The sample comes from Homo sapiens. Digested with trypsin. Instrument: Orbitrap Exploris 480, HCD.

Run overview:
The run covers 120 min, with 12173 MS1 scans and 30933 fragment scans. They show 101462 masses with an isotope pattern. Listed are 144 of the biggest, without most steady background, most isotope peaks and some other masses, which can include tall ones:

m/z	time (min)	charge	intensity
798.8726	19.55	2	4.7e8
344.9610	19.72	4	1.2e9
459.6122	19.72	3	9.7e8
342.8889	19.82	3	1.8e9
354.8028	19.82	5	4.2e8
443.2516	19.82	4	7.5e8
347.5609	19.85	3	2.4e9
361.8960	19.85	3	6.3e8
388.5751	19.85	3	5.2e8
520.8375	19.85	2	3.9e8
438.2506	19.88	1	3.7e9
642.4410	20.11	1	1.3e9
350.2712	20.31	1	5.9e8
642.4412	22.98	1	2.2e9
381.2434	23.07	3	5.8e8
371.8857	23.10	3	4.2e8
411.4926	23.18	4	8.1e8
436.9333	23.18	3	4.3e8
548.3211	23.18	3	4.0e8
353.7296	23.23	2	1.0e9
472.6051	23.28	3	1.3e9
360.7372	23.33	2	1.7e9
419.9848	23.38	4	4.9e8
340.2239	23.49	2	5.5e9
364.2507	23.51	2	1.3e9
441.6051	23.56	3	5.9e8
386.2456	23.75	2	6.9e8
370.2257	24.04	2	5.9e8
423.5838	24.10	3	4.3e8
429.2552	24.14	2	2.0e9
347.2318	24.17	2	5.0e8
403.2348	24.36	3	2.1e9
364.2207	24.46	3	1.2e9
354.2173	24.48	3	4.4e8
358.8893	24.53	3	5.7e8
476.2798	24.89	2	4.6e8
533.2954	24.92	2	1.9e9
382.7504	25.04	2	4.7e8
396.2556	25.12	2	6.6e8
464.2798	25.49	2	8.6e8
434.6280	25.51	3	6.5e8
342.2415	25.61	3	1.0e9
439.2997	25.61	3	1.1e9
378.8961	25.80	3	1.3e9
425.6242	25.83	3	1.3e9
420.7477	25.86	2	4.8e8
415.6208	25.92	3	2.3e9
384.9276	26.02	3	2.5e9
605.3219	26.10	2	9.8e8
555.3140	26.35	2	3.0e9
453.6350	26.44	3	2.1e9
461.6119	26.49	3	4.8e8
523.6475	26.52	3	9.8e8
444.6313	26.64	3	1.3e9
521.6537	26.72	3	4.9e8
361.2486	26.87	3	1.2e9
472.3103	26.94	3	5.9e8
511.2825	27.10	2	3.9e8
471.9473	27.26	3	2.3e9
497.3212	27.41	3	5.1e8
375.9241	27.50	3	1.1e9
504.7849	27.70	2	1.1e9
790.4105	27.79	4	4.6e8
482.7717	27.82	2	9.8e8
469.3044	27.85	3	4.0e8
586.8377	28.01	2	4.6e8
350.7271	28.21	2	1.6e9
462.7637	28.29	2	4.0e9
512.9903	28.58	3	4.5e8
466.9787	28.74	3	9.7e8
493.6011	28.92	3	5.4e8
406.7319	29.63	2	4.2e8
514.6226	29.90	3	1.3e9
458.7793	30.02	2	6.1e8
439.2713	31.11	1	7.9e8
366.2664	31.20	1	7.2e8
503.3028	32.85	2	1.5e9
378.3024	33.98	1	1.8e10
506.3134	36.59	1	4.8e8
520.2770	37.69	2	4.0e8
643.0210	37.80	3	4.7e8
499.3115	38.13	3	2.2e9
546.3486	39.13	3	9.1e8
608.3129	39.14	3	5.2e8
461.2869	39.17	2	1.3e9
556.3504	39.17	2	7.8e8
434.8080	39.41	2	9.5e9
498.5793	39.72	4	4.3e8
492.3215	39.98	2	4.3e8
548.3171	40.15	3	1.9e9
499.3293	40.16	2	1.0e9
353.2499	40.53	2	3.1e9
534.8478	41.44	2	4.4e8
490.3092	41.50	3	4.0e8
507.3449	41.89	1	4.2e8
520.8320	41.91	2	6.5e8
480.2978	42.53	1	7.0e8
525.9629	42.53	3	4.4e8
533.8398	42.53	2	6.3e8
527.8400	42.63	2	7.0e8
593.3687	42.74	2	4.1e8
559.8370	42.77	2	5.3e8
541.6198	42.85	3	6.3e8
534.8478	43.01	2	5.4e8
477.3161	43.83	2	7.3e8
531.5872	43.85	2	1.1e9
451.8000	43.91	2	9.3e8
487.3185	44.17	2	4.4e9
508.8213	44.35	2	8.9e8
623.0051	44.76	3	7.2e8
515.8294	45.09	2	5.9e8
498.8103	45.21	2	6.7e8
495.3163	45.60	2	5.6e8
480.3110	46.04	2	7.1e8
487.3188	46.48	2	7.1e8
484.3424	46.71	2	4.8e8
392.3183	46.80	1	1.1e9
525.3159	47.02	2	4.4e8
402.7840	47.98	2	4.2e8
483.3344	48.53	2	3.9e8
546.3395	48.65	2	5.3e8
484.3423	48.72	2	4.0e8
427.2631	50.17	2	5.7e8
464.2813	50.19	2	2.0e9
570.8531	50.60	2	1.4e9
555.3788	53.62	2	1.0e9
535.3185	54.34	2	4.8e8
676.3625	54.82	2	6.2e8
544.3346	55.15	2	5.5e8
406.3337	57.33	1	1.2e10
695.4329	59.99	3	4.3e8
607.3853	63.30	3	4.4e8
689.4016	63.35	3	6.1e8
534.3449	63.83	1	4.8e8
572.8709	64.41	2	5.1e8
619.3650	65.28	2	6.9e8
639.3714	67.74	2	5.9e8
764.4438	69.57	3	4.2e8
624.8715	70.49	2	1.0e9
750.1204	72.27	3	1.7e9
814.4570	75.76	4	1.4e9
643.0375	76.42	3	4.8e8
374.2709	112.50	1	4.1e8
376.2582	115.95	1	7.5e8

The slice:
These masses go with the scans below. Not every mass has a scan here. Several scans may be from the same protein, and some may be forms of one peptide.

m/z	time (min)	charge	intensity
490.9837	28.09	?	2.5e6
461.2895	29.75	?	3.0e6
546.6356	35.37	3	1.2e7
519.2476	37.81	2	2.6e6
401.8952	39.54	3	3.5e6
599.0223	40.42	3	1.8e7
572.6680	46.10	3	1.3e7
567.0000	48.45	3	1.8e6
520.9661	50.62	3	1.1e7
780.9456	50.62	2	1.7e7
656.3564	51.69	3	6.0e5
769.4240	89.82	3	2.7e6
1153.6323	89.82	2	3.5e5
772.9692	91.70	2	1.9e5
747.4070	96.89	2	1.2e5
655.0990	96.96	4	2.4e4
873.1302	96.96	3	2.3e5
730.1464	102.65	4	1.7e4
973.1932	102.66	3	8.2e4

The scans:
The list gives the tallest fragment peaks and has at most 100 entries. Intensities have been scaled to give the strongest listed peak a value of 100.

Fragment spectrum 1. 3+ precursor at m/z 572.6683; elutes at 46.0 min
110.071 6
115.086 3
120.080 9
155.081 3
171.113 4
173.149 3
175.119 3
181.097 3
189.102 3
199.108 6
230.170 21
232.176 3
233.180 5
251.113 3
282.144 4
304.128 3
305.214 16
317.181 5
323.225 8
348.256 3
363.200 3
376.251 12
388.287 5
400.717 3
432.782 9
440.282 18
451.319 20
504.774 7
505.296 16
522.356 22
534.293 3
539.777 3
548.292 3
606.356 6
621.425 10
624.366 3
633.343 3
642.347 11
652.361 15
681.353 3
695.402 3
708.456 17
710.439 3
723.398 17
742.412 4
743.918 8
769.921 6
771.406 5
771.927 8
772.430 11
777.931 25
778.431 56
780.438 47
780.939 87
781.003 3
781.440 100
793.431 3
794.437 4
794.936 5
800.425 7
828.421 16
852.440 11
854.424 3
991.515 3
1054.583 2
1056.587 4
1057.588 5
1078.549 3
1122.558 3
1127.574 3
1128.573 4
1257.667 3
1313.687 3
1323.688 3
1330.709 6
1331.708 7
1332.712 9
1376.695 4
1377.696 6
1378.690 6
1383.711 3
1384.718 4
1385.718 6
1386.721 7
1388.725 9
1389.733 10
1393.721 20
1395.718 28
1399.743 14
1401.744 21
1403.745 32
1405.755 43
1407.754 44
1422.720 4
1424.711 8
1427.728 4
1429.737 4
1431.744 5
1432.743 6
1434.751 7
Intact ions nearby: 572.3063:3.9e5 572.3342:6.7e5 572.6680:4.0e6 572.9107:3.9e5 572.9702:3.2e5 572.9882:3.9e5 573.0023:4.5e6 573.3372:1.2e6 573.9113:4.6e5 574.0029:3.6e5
Fragment assignments:
451.32 y1
522.36 y2
621.43 y3
708.46 y4
432.78 y5++
606.36 y8++
376.25 b1
505.30 b2
652.36 b3
723.40 b4
852.44 b5
504.77 b6++
548.29 b7++
633.34 b9++
991.52 b6-NH3
1078.55 b7-NH3
539.78 b7-NH3++
348.26 a1
624.37 a3
695.40 a4
120.08 immonium F
305.21 tag ion
Sequence: [+304.2071]-AEFAERSVAK[+304.2071] (99%)

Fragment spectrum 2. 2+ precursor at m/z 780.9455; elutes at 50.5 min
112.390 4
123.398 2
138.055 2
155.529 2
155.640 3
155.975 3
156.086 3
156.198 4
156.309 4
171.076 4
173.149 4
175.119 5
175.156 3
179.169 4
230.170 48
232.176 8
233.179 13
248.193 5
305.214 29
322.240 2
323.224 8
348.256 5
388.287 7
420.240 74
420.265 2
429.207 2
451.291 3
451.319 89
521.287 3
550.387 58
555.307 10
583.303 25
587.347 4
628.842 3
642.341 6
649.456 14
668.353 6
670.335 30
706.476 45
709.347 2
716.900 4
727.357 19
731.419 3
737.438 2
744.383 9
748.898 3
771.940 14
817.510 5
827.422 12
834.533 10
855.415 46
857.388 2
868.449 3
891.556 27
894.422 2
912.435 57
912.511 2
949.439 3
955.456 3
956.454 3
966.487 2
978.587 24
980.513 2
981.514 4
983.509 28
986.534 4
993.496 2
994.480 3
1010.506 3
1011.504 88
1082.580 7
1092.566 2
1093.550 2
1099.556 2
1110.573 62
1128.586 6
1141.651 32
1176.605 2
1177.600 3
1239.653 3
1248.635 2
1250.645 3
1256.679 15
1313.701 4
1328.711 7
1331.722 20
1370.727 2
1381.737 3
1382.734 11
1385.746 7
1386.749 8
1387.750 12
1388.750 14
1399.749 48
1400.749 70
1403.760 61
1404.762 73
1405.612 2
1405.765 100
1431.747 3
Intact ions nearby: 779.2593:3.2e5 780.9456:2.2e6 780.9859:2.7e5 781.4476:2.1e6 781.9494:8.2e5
Fragment assignments:
451.32 y1
550.39 y2
649.46 y3
706.48 y4
834.53 y5
891.56 y6
978.59 y7
1141.65 y8
420.24 b1
583.30 b2
670.34 b3
727.36 b4
855.42 b5
912.44 b6
1011.50 b7
1110.57 b8
817.51 y5-NH3
709.35 b4-H2O
894.42 b6-H2O
993.50 b7-H2O
994.48 b7-NH3
1092.57 b8-H2O
1093.55 b8-NH3
555.31 a2
642.34 a3
827.42 a5
983.51 a7
1082.58 a8
771.94 p-H2O++
305.21 tag ion
Sequence: [+304.2071]-DYSGQGVVK[+304.2071] (99%)

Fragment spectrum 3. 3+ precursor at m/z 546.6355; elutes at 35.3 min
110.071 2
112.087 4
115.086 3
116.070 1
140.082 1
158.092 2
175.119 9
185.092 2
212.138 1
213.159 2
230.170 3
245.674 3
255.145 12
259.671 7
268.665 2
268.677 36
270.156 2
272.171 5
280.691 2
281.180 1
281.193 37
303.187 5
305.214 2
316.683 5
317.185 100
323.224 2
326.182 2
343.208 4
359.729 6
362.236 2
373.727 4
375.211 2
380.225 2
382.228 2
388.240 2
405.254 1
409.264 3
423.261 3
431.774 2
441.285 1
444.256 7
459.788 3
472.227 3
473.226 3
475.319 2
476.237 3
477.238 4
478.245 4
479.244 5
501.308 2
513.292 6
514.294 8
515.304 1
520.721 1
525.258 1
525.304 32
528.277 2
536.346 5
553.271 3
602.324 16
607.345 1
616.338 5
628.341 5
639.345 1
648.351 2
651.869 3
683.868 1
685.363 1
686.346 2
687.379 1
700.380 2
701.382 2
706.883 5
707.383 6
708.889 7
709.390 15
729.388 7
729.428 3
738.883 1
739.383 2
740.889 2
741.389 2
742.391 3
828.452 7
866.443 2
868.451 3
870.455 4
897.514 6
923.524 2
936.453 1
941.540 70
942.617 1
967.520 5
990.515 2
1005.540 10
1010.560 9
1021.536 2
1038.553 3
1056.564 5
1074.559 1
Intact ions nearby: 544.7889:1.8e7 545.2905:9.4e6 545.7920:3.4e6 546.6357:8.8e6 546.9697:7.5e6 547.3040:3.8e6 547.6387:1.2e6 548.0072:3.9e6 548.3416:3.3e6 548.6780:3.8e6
Fragment assignments:
175.12 y1
272.17 y2
343.21 y3
444.26 y4
1005.54 y9
362.24 b1
259.67 b2++
317.19 b3++
373.73 b4++
423.26 b5++
648.35 b9++
683.87 b10++
158.09 y1-NH3
255.15 y2-NH3
326.18 y3-NH3
528.28 y5-NH3
628.34 y6-CH4SO
729.39 y7-CH4SO
828.45 y8-CH4SO
941.54 y9-CH4SO
1056.56 y10-CH4SO
501.31 b2-NH3
616.34 b3-NH3
639.35 b9-H2O++
525.30 p-CH4SO+++
112.09 immonium R-NH3
305.21 tag ion
Sequence: [+304.2071]-GRN[+0.9840]LVTM[+15.9949]TTAPR (99%)

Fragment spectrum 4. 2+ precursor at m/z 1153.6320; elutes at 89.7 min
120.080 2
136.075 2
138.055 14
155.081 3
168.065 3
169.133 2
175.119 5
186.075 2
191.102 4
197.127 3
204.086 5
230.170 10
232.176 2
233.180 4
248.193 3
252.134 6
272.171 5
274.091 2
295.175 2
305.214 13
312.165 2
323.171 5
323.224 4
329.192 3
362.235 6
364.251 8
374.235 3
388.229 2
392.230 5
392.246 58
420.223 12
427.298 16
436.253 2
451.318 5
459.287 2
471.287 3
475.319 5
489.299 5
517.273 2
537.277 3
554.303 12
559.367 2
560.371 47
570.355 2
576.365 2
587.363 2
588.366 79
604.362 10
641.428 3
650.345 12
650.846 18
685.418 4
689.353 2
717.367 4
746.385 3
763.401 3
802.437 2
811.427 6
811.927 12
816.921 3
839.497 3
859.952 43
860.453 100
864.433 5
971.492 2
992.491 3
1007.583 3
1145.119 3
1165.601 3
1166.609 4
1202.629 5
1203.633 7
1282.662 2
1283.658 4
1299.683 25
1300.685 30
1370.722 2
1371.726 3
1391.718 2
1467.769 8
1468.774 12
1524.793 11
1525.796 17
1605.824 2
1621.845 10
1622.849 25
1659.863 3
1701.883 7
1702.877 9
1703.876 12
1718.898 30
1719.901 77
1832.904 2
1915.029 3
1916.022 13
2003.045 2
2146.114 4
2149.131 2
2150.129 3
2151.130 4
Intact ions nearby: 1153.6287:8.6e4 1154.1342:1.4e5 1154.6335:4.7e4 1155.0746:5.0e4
Fragment assignments:
175.12 y1
272.17 y2
329.19 y3
554.30 y5
717.37 y6
864.43 y7
992.49 y8
1202.63 y10
1299.68 y11
650.35 y11++
1370.72 y12
1467.77 y13
1524.79 y14
1621.85 y15
811.43 y15++
1718.90 y16
859.95 y16++
1915.03 y18
392.25 b1
489.30 b2
588.37 b3
685.42 b4
839.50 b6
1007.58 b8
312.17 y3-NH3
537.28 y5-NH3
1282.66 y11-NH3
1701.88 y16-NH3
471.29 b2-H2O
570.36 b3-H2O
364.25 a1
560.37 a3
1145.12 p-NH3++
155.08 PG internal
169.13 PV-CO internal
197.13 PV internal
252.13 PPG internal
323.17 PGPA internal
420.22 PPGPA internal
436.25 PPLQ internal
517.27 PPGPAP internal
746.39 PPLQFY internal
120.08 immonium F
136.08 immonium Y
305.21 tag ion
650.85 y11++ isotope
1203.63 y10 isotope
1300.69 y11 isotope
1371.73 y12 isotope
1468.77 y13 isotope
1525.80 y14 isotope
1702.88 y16-NH3 isotope
1703.88 y16-NH3 2nd isotope
Sequence: [+304.2071]-SPVPPGPAPPLQFYPQGPR (99%)

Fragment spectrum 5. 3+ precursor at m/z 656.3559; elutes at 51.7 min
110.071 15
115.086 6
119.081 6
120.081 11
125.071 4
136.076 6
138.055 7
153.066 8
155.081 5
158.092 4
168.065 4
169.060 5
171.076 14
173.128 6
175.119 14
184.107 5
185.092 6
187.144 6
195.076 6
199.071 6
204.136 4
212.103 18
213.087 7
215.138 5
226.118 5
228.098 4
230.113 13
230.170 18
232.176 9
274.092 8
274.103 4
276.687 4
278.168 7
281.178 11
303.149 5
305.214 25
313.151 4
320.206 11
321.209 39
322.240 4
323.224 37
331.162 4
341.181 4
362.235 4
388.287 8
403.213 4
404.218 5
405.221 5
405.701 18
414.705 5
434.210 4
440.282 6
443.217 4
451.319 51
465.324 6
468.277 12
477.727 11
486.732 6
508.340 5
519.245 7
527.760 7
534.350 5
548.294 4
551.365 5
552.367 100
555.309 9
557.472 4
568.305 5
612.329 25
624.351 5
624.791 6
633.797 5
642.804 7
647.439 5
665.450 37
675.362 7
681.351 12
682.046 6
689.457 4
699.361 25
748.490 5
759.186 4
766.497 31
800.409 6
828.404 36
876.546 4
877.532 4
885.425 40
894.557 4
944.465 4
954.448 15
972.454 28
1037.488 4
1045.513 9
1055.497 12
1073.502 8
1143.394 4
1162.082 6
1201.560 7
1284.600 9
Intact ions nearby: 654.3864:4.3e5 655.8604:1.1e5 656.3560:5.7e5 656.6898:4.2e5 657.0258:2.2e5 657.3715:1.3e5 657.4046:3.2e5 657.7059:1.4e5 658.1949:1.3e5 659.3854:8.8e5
Fragment assignments:
451.32 y1
552.37 y2
276.69 y2++
665.45 y3
766.50 y4
894.56 y5
468.28 b1
555.31 b2
612.33 b3
699.36 b4
828.40 b5
885.43 b6
972.45 b7
1073.50 b8
1201.56 b9
647.44 y3-H2O
748.49 y4-H2O
876.55 y5-H2O
877.53 y5-NH3
681.35 b4-H2O
954.45 b7-H2O
1055.50 b8-H2O
1284.60 b10-H2O
440.28 a1
800.41 a5
944.47 a7
1045.51 a8
187.14 TL-CO internal
212.10 TQ-H2O internal
215.14 TL internal
230.11 TQ internal
274.10 GSE internal
313.15 TQT-H2O internal
331.16 TQT internal
136.08 immonium Y
305.21 tag ion
Sequence: [+304.2071]-YSGSEGSTQTLTK[+304.2071] (99%)

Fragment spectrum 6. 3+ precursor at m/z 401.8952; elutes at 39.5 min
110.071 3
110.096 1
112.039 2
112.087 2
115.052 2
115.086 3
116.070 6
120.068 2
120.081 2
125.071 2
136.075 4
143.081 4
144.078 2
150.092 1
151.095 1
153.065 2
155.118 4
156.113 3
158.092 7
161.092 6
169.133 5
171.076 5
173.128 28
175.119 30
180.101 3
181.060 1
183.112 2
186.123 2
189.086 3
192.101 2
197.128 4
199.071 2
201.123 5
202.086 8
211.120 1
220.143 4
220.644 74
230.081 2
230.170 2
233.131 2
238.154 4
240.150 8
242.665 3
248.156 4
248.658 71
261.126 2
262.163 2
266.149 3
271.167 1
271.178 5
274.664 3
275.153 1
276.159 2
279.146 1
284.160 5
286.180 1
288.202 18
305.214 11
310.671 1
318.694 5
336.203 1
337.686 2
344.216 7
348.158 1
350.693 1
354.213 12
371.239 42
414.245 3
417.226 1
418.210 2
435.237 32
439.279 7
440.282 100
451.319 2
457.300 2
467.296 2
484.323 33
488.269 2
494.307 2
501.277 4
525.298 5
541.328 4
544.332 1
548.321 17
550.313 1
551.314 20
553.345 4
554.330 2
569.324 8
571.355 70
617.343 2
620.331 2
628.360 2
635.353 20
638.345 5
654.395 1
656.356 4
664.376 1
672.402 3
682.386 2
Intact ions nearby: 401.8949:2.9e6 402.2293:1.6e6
Fragment assignments:
175.12 y1
288.20 y2
435.24 y3
548.32 y4
274.66 y4++
635.35 y5
569.32 b2
656.36 b3
158.09 y1-NH3
271.18 y2-NH3
371.24 y3-CH4SO
417.23 y3-H2O
418.21 y3-NH3
484.32 y4-CH4SO
242.67 y4-CH4SO++
266.15 y4-NH3++
571.36 y5-CH4SO
617.34 y5-H2O
672.40 y6-CH4SO
551.31 b2-H2O
638.35 b3-H2O
440.28 a1
541.33 a2
628.36 a3
348.16 SLM[+15.9949] internal
112.09 immonium R-NH3
136.08 immonium Y
305.21 tag ion
Sequence: [+304.2071]-YTSLM[+15.9949]LR (99%)

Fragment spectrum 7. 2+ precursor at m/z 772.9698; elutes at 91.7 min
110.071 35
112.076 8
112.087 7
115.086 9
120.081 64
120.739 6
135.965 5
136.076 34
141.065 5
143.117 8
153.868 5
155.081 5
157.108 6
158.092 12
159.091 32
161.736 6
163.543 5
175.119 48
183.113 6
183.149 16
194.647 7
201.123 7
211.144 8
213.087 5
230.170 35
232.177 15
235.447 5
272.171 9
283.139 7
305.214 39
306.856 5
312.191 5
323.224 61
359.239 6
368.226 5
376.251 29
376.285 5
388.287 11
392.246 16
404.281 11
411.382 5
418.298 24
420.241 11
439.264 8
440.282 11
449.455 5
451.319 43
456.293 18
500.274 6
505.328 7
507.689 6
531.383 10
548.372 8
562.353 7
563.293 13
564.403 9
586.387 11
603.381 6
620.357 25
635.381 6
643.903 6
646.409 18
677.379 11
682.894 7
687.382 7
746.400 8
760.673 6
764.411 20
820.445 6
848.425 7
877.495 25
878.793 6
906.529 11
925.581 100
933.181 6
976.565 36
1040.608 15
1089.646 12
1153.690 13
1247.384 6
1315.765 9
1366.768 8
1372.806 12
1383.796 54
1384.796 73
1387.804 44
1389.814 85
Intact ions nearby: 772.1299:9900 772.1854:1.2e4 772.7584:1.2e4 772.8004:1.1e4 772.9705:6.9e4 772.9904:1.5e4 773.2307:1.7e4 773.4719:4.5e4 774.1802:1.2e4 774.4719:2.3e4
Fragment assignments:
175.12 y1
359.24 y3
456.29 y4
925.58 y9
1040.61 y10
1153.69 y11
392.25 b1
505.33 b2
620.36 b3
677.38 b4
764.41 b5
877.50 b6
976.57 b7
1089.65 b8
157.11 y1-H2O
158.09 y1-NH3
439.26 y4-NH3
746.40 b5-H2O
112.09 immonium R-NH3
305.21 tag ion
Sequence: [+304.2071]-SIDGSIVLPLAR (99%)

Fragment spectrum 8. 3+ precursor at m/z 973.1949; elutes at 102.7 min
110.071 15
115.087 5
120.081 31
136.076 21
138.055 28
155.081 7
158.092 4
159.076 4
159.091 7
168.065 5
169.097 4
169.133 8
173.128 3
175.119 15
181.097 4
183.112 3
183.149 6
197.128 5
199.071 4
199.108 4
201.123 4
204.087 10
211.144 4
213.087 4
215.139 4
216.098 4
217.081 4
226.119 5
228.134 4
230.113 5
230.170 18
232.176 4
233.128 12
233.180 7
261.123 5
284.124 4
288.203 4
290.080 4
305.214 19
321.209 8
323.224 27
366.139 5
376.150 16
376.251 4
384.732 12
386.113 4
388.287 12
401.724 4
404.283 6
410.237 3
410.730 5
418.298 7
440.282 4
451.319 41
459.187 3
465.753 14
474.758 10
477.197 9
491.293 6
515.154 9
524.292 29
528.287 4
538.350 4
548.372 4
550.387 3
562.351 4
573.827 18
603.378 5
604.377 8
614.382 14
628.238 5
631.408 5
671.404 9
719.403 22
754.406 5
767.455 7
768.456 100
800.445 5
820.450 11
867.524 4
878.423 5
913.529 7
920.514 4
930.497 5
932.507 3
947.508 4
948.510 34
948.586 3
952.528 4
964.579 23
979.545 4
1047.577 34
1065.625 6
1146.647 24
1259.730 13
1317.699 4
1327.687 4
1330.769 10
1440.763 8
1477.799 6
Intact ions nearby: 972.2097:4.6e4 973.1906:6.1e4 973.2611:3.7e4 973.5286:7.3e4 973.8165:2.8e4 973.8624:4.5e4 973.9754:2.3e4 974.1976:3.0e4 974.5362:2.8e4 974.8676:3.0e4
Fragment assignments:
451.32 y1
614.38 y2
671.40 y3
768.46 y4
384.73 y4++
867.52 y5
964.58 y6
1065.63 y7
1440.76 y10
491.29 b1
604.38 b2
719.40 b3
820.45 b4
948.51 b5
1047.58 b6
1146.65 b7
1259.73 b8
1330.77 b9
1477.80 b10
930.50 b5-H2O
920.51 a5
155.08 PG internal
169.13 PV-CO internal
181.10 TP-H2O internal
197.13 PV internal
199.07 DT-H2O internal
199.11 TP internal
217.08 DT internal
228.13 QV internal
230.11 TQ internal
233.13 PY-CO internal
261.12 PY internal
376.15 PYD internal
477.20 PYDT internal
136.08 immonium Y
159.09 immonium W
305.21 tag ion
Sequence: [+304.2071]-WLDTQVVLAM[+15.9949]PYDTPVPGYK[+304.2071] (99%)

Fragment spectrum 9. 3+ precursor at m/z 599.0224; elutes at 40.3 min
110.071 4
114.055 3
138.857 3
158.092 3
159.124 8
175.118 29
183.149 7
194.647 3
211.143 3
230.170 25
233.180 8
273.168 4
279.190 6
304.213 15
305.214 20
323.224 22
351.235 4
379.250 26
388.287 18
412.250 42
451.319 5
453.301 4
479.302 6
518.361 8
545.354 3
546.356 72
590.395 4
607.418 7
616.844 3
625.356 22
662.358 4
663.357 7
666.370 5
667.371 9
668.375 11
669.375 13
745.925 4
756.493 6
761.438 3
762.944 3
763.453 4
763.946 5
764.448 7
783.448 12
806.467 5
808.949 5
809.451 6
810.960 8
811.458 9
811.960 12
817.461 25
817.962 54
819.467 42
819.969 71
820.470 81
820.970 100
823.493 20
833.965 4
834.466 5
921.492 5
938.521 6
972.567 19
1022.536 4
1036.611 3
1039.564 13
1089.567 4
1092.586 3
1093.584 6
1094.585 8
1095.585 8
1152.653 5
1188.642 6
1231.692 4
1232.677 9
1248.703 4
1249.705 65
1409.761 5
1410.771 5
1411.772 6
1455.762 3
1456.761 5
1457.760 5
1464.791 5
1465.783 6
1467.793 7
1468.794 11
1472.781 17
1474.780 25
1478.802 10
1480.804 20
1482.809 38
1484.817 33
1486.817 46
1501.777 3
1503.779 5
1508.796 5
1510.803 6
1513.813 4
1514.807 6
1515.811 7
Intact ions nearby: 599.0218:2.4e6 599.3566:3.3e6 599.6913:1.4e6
Fragment assignments:
175.12 y1
607.42 y2
304.21 y2++
823.49 y4
412.25 y4++
938.52 y5
1039.56 y6
1152.65 y7
1249.71 y8
625.36 y8++
114.06 b1
546.36 b2
756.49 b4
972.57 b6
1188.64 b8
158.09 y1-NH3
590.40 y2-NH3
806.47 y4-NH3
921.49 y5-NH3
1022.54 y6-NH3
1231.69 y8-H2O
1232.68 y8-NH3
616.84 y8-NH3++
518.36 a2
305.21 tag ion
Sequence: [+42.0106]-AK[+304.2071]PLTDSEK[+304.2071]R (99%)

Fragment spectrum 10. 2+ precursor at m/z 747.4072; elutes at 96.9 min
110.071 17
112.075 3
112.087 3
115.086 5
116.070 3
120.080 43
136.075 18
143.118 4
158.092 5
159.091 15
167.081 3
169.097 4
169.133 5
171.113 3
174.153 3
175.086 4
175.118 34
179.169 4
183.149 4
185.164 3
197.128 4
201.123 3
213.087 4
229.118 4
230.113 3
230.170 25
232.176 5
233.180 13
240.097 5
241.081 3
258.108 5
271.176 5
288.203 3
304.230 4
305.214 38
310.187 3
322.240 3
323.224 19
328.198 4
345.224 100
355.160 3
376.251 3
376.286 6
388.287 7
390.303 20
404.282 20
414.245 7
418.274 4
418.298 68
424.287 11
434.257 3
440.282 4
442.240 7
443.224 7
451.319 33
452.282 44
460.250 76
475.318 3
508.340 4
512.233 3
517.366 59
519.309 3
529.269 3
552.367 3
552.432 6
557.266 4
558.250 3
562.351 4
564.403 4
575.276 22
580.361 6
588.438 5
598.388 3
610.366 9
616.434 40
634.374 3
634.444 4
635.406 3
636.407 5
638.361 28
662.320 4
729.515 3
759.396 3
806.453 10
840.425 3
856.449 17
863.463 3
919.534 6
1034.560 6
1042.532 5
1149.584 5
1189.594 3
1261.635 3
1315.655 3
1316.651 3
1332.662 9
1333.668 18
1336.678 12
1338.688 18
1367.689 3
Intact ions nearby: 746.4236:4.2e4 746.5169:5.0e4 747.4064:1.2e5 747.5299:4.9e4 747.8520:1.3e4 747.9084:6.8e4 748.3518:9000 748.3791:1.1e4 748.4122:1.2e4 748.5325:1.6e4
Fragment assignments:
175.12 y1
288.20 y2
345.22 y3
460.25 y4
575.28 y5
759.40 y7
856.45 y8
1042.53 y9
452.28 b1
638.36 b2
806.45 b4
919.53 b5
1034.56 b6
1149.58 b7
158.09 y1-NH3
271.18 y2-NH3
328.20 y3-NH3
442.24 y4-H2O
443.22 y4-NH3
557.27 y5-H2O
558.25 y5-NH3
424.29 a1
610.37 a2
143.12 GL-CO internal
169.10 PA internal
171.11 GL internal
201.12 ID-CO internal
229.12 ID internal
512.23 PAIDD internal
112.09 immonium R-NH3
120.08 immonium F
159.09 immonium W
305.21 tag ion
Sequence: [+304.2071]-FWPAIDDGLR (99%)

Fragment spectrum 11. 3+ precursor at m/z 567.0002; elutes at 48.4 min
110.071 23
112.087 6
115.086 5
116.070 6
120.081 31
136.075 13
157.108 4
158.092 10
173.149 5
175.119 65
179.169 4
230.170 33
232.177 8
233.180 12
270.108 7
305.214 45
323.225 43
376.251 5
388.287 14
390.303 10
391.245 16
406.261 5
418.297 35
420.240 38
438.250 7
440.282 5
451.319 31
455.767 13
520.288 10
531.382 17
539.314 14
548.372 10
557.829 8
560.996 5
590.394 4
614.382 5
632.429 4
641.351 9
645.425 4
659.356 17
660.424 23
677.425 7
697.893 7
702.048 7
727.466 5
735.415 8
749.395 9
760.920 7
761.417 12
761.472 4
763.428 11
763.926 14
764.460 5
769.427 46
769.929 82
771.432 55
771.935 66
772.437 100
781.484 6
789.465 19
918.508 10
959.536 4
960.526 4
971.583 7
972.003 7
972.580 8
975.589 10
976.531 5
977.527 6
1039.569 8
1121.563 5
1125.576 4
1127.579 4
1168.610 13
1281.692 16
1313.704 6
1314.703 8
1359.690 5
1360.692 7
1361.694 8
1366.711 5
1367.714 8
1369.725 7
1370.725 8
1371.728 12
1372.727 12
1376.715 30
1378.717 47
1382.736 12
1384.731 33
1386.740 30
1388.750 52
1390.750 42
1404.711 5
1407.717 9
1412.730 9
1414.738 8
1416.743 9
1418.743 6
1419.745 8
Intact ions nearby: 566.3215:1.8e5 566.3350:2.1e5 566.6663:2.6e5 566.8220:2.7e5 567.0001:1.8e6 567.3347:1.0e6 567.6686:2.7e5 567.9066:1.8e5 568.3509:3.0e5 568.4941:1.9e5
Fragment assignments:
175.12 y1
781.48 y4
391.25 y4++
455.77 y5++
1039.57 y6
520.29 y6++
1168.61 y7
1281.69 y8
641.35 y8++
418.30 b1
531.38 b2
660.42 b3
789.47 b4
918.51 b5
157.11 y1-H2O
158.09 y1-NH3
590.39 y2-NH3
677.43 y3-NH3
764.46 y4-NH3
390.30 a1
632.43 a3
761.47 a4
561.00 p-H2O+++
112.09 immonium R-NH3
305.21 tag ion
Sequence: [+304.2071]-LLEEESSK[+304.2071]R (99%)

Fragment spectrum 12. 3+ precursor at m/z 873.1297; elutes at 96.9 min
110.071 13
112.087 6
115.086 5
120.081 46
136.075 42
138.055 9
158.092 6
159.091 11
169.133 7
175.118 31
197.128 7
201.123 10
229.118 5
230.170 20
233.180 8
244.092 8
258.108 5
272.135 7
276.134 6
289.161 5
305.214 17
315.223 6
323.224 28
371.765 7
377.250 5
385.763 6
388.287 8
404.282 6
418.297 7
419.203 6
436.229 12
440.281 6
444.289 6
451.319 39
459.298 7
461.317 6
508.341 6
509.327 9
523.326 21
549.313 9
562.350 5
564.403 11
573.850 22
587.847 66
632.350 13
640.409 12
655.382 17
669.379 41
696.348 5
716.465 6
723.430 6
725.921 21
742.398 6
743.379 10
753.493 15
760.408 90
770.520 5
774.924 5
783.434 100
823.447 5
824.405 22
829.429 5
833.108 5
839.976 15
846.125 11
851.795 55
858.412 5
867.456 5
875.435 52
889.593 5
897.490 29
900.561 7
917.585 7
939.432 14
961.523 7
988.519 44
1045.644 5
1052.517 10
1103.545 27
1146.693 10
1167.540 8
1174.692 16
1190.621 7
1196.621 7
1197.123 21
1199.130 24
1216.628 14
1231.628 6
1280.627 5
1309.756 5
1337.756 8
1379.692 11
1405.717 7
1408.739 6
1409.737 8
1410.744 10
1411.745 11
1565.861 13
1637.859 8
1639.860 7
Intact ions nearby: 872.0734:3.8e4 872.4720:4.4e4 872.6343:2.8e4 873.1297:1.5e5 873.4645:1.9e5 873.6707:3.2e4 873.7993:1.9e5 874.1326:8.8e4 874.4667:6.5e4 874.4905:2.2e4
Fragment assignments:
175.12 y1
289.16 y2
436.23 y3
549.31 y4
696.35 y5
824.41 y6
939.43 y7
1052.52 y8
1167.54 y9
1280.63 y10
461.32 b1
770.52 b4
385.76 b4++
917.59 b5
459.30 b5++
1045.64 b6
523.33 b6++
1174.69 b7
587.85 b7++
1337.76 b8
669.38 b8++
725.92 b9++
1565.86 b10
783.43 b10++
839.98 b11++
897.49 b12++
961.52 b13++
158.09 y1-NH3
272.14 y2-NH3
419.20 y3-NH3
632.35 y5-CH4SO
760.41 y6-CH4SO
875.44 y7-CH4SO
988.52 y8-CH4SO
1103.55 y9-CH4SO
1216.63 y10-CH4SO
1379.69 y11-CH4SO
640.41 b3-NH3
753.49 b4-NH3
377.25 b4-NH3++
900.56 b5-NH3
774.92 b10-NH3++
889.59 a5
1146.69 a7
1309.76 a8
851.80 p-CH4SO+++
867.46 p-NH3+++
169.13 PV-CO internal
197.13 PV internal
201.12 LD-CO internal
229.12 LD internal
244.09 DQ internal
258.11 QE internal
276.13 FQ internal
112.09 immonium R-NH3
120.08 immonium F
136.08 immonium Y
305.21 tag ion
Sequence: [+304.2071]-RPVLFQEYLDIDQM[+15.9949]IFNR (99%)

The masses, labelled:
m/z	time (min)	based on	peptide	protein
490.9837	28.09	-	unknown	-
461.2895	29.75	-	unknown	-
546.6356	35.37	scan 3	[+304.2071]-GRN[+0.9840]LVTM[+15.9949]TTAPR	AOC3
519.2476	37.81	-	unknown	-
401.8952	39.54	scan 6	[+304.2071]-YTSLM[+15.9949]LR	WDR1
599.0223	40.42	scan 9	[+42.0106]-AK[+304.2071]PLTDSEK[+304.2071]R	PYGB
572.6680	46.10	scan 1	[+304.2071]-AEFAERSVAK[+304.2071]	TPM2 (or a close relative)
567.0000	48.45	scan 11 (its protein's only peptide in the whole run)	[+304.2071]-LLEEESSK[+304.2071]R	SWAP70 (rests on one peptide)
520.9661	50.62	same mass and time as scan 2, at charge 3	[+304.2071]-DYSGQGVVK[+304.2071]	WDR1
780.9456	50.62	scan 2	[+304.2071]-DYSGQGVVK[+304.2071]	WDR1
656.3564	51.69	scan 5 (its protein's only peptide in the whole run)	[+304.2071]-YSGSEGSTQTLTK[+304.2071]	S100P (rests on one peptide)
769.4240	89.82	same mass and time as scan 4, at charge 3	[+304.2071]-SPVPPGPAPPLQFYPQGPR	AOC3
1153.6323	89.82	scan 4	[+304.2071]-SPVPPGPAPPLQFYPQGPR	AOC3
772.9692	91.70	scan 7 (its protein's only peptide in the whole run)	[+304.2071]-SIDGSIVLPLAR	ATP13A1 (rests on one peptide)
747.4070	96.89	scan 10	[+304.2071]-FWPAIDDGLR	PLD3
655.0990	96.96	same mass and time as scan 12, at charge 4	[+304.2071]-RPVLFQEYLDIDQM[+15.9949]IFNR	AOC3
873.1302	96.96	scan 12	[+304.2071]-RPVLFQEYLDIDQM[+15.9949]IFNR	AOC3
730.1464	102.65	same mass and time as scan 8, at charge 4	[+304.2071]-WLDTQVVLAM[+15.9949]PYDTPVPGYK[+304.2071]	PYGB
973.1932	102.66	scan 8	[+304.2071]-WLDTQVVLAM[+15.9949]PYDTPVPGYK[+304.2071]	PYGB

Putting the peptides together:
- Scans 2 and 6: 2 peptides of WD repeat-containing protein 1 (WDR1, O75083). These scans cover residues 390-405 of its 606 residues.
- Scans 3, 4 and 12: 3 peptides of Amine oxidase [copper-containing] 3 (AOC3, Q16853). These scans cover residues 169-186, 205-216 and 304-322 of its 763 residues.
- Scans 8 and 9: 2 peptides of Glycogen phosphorylase, brain form (PYGB, P11216). These scans cover residues 2-11 and 216-235 of its 843 residues.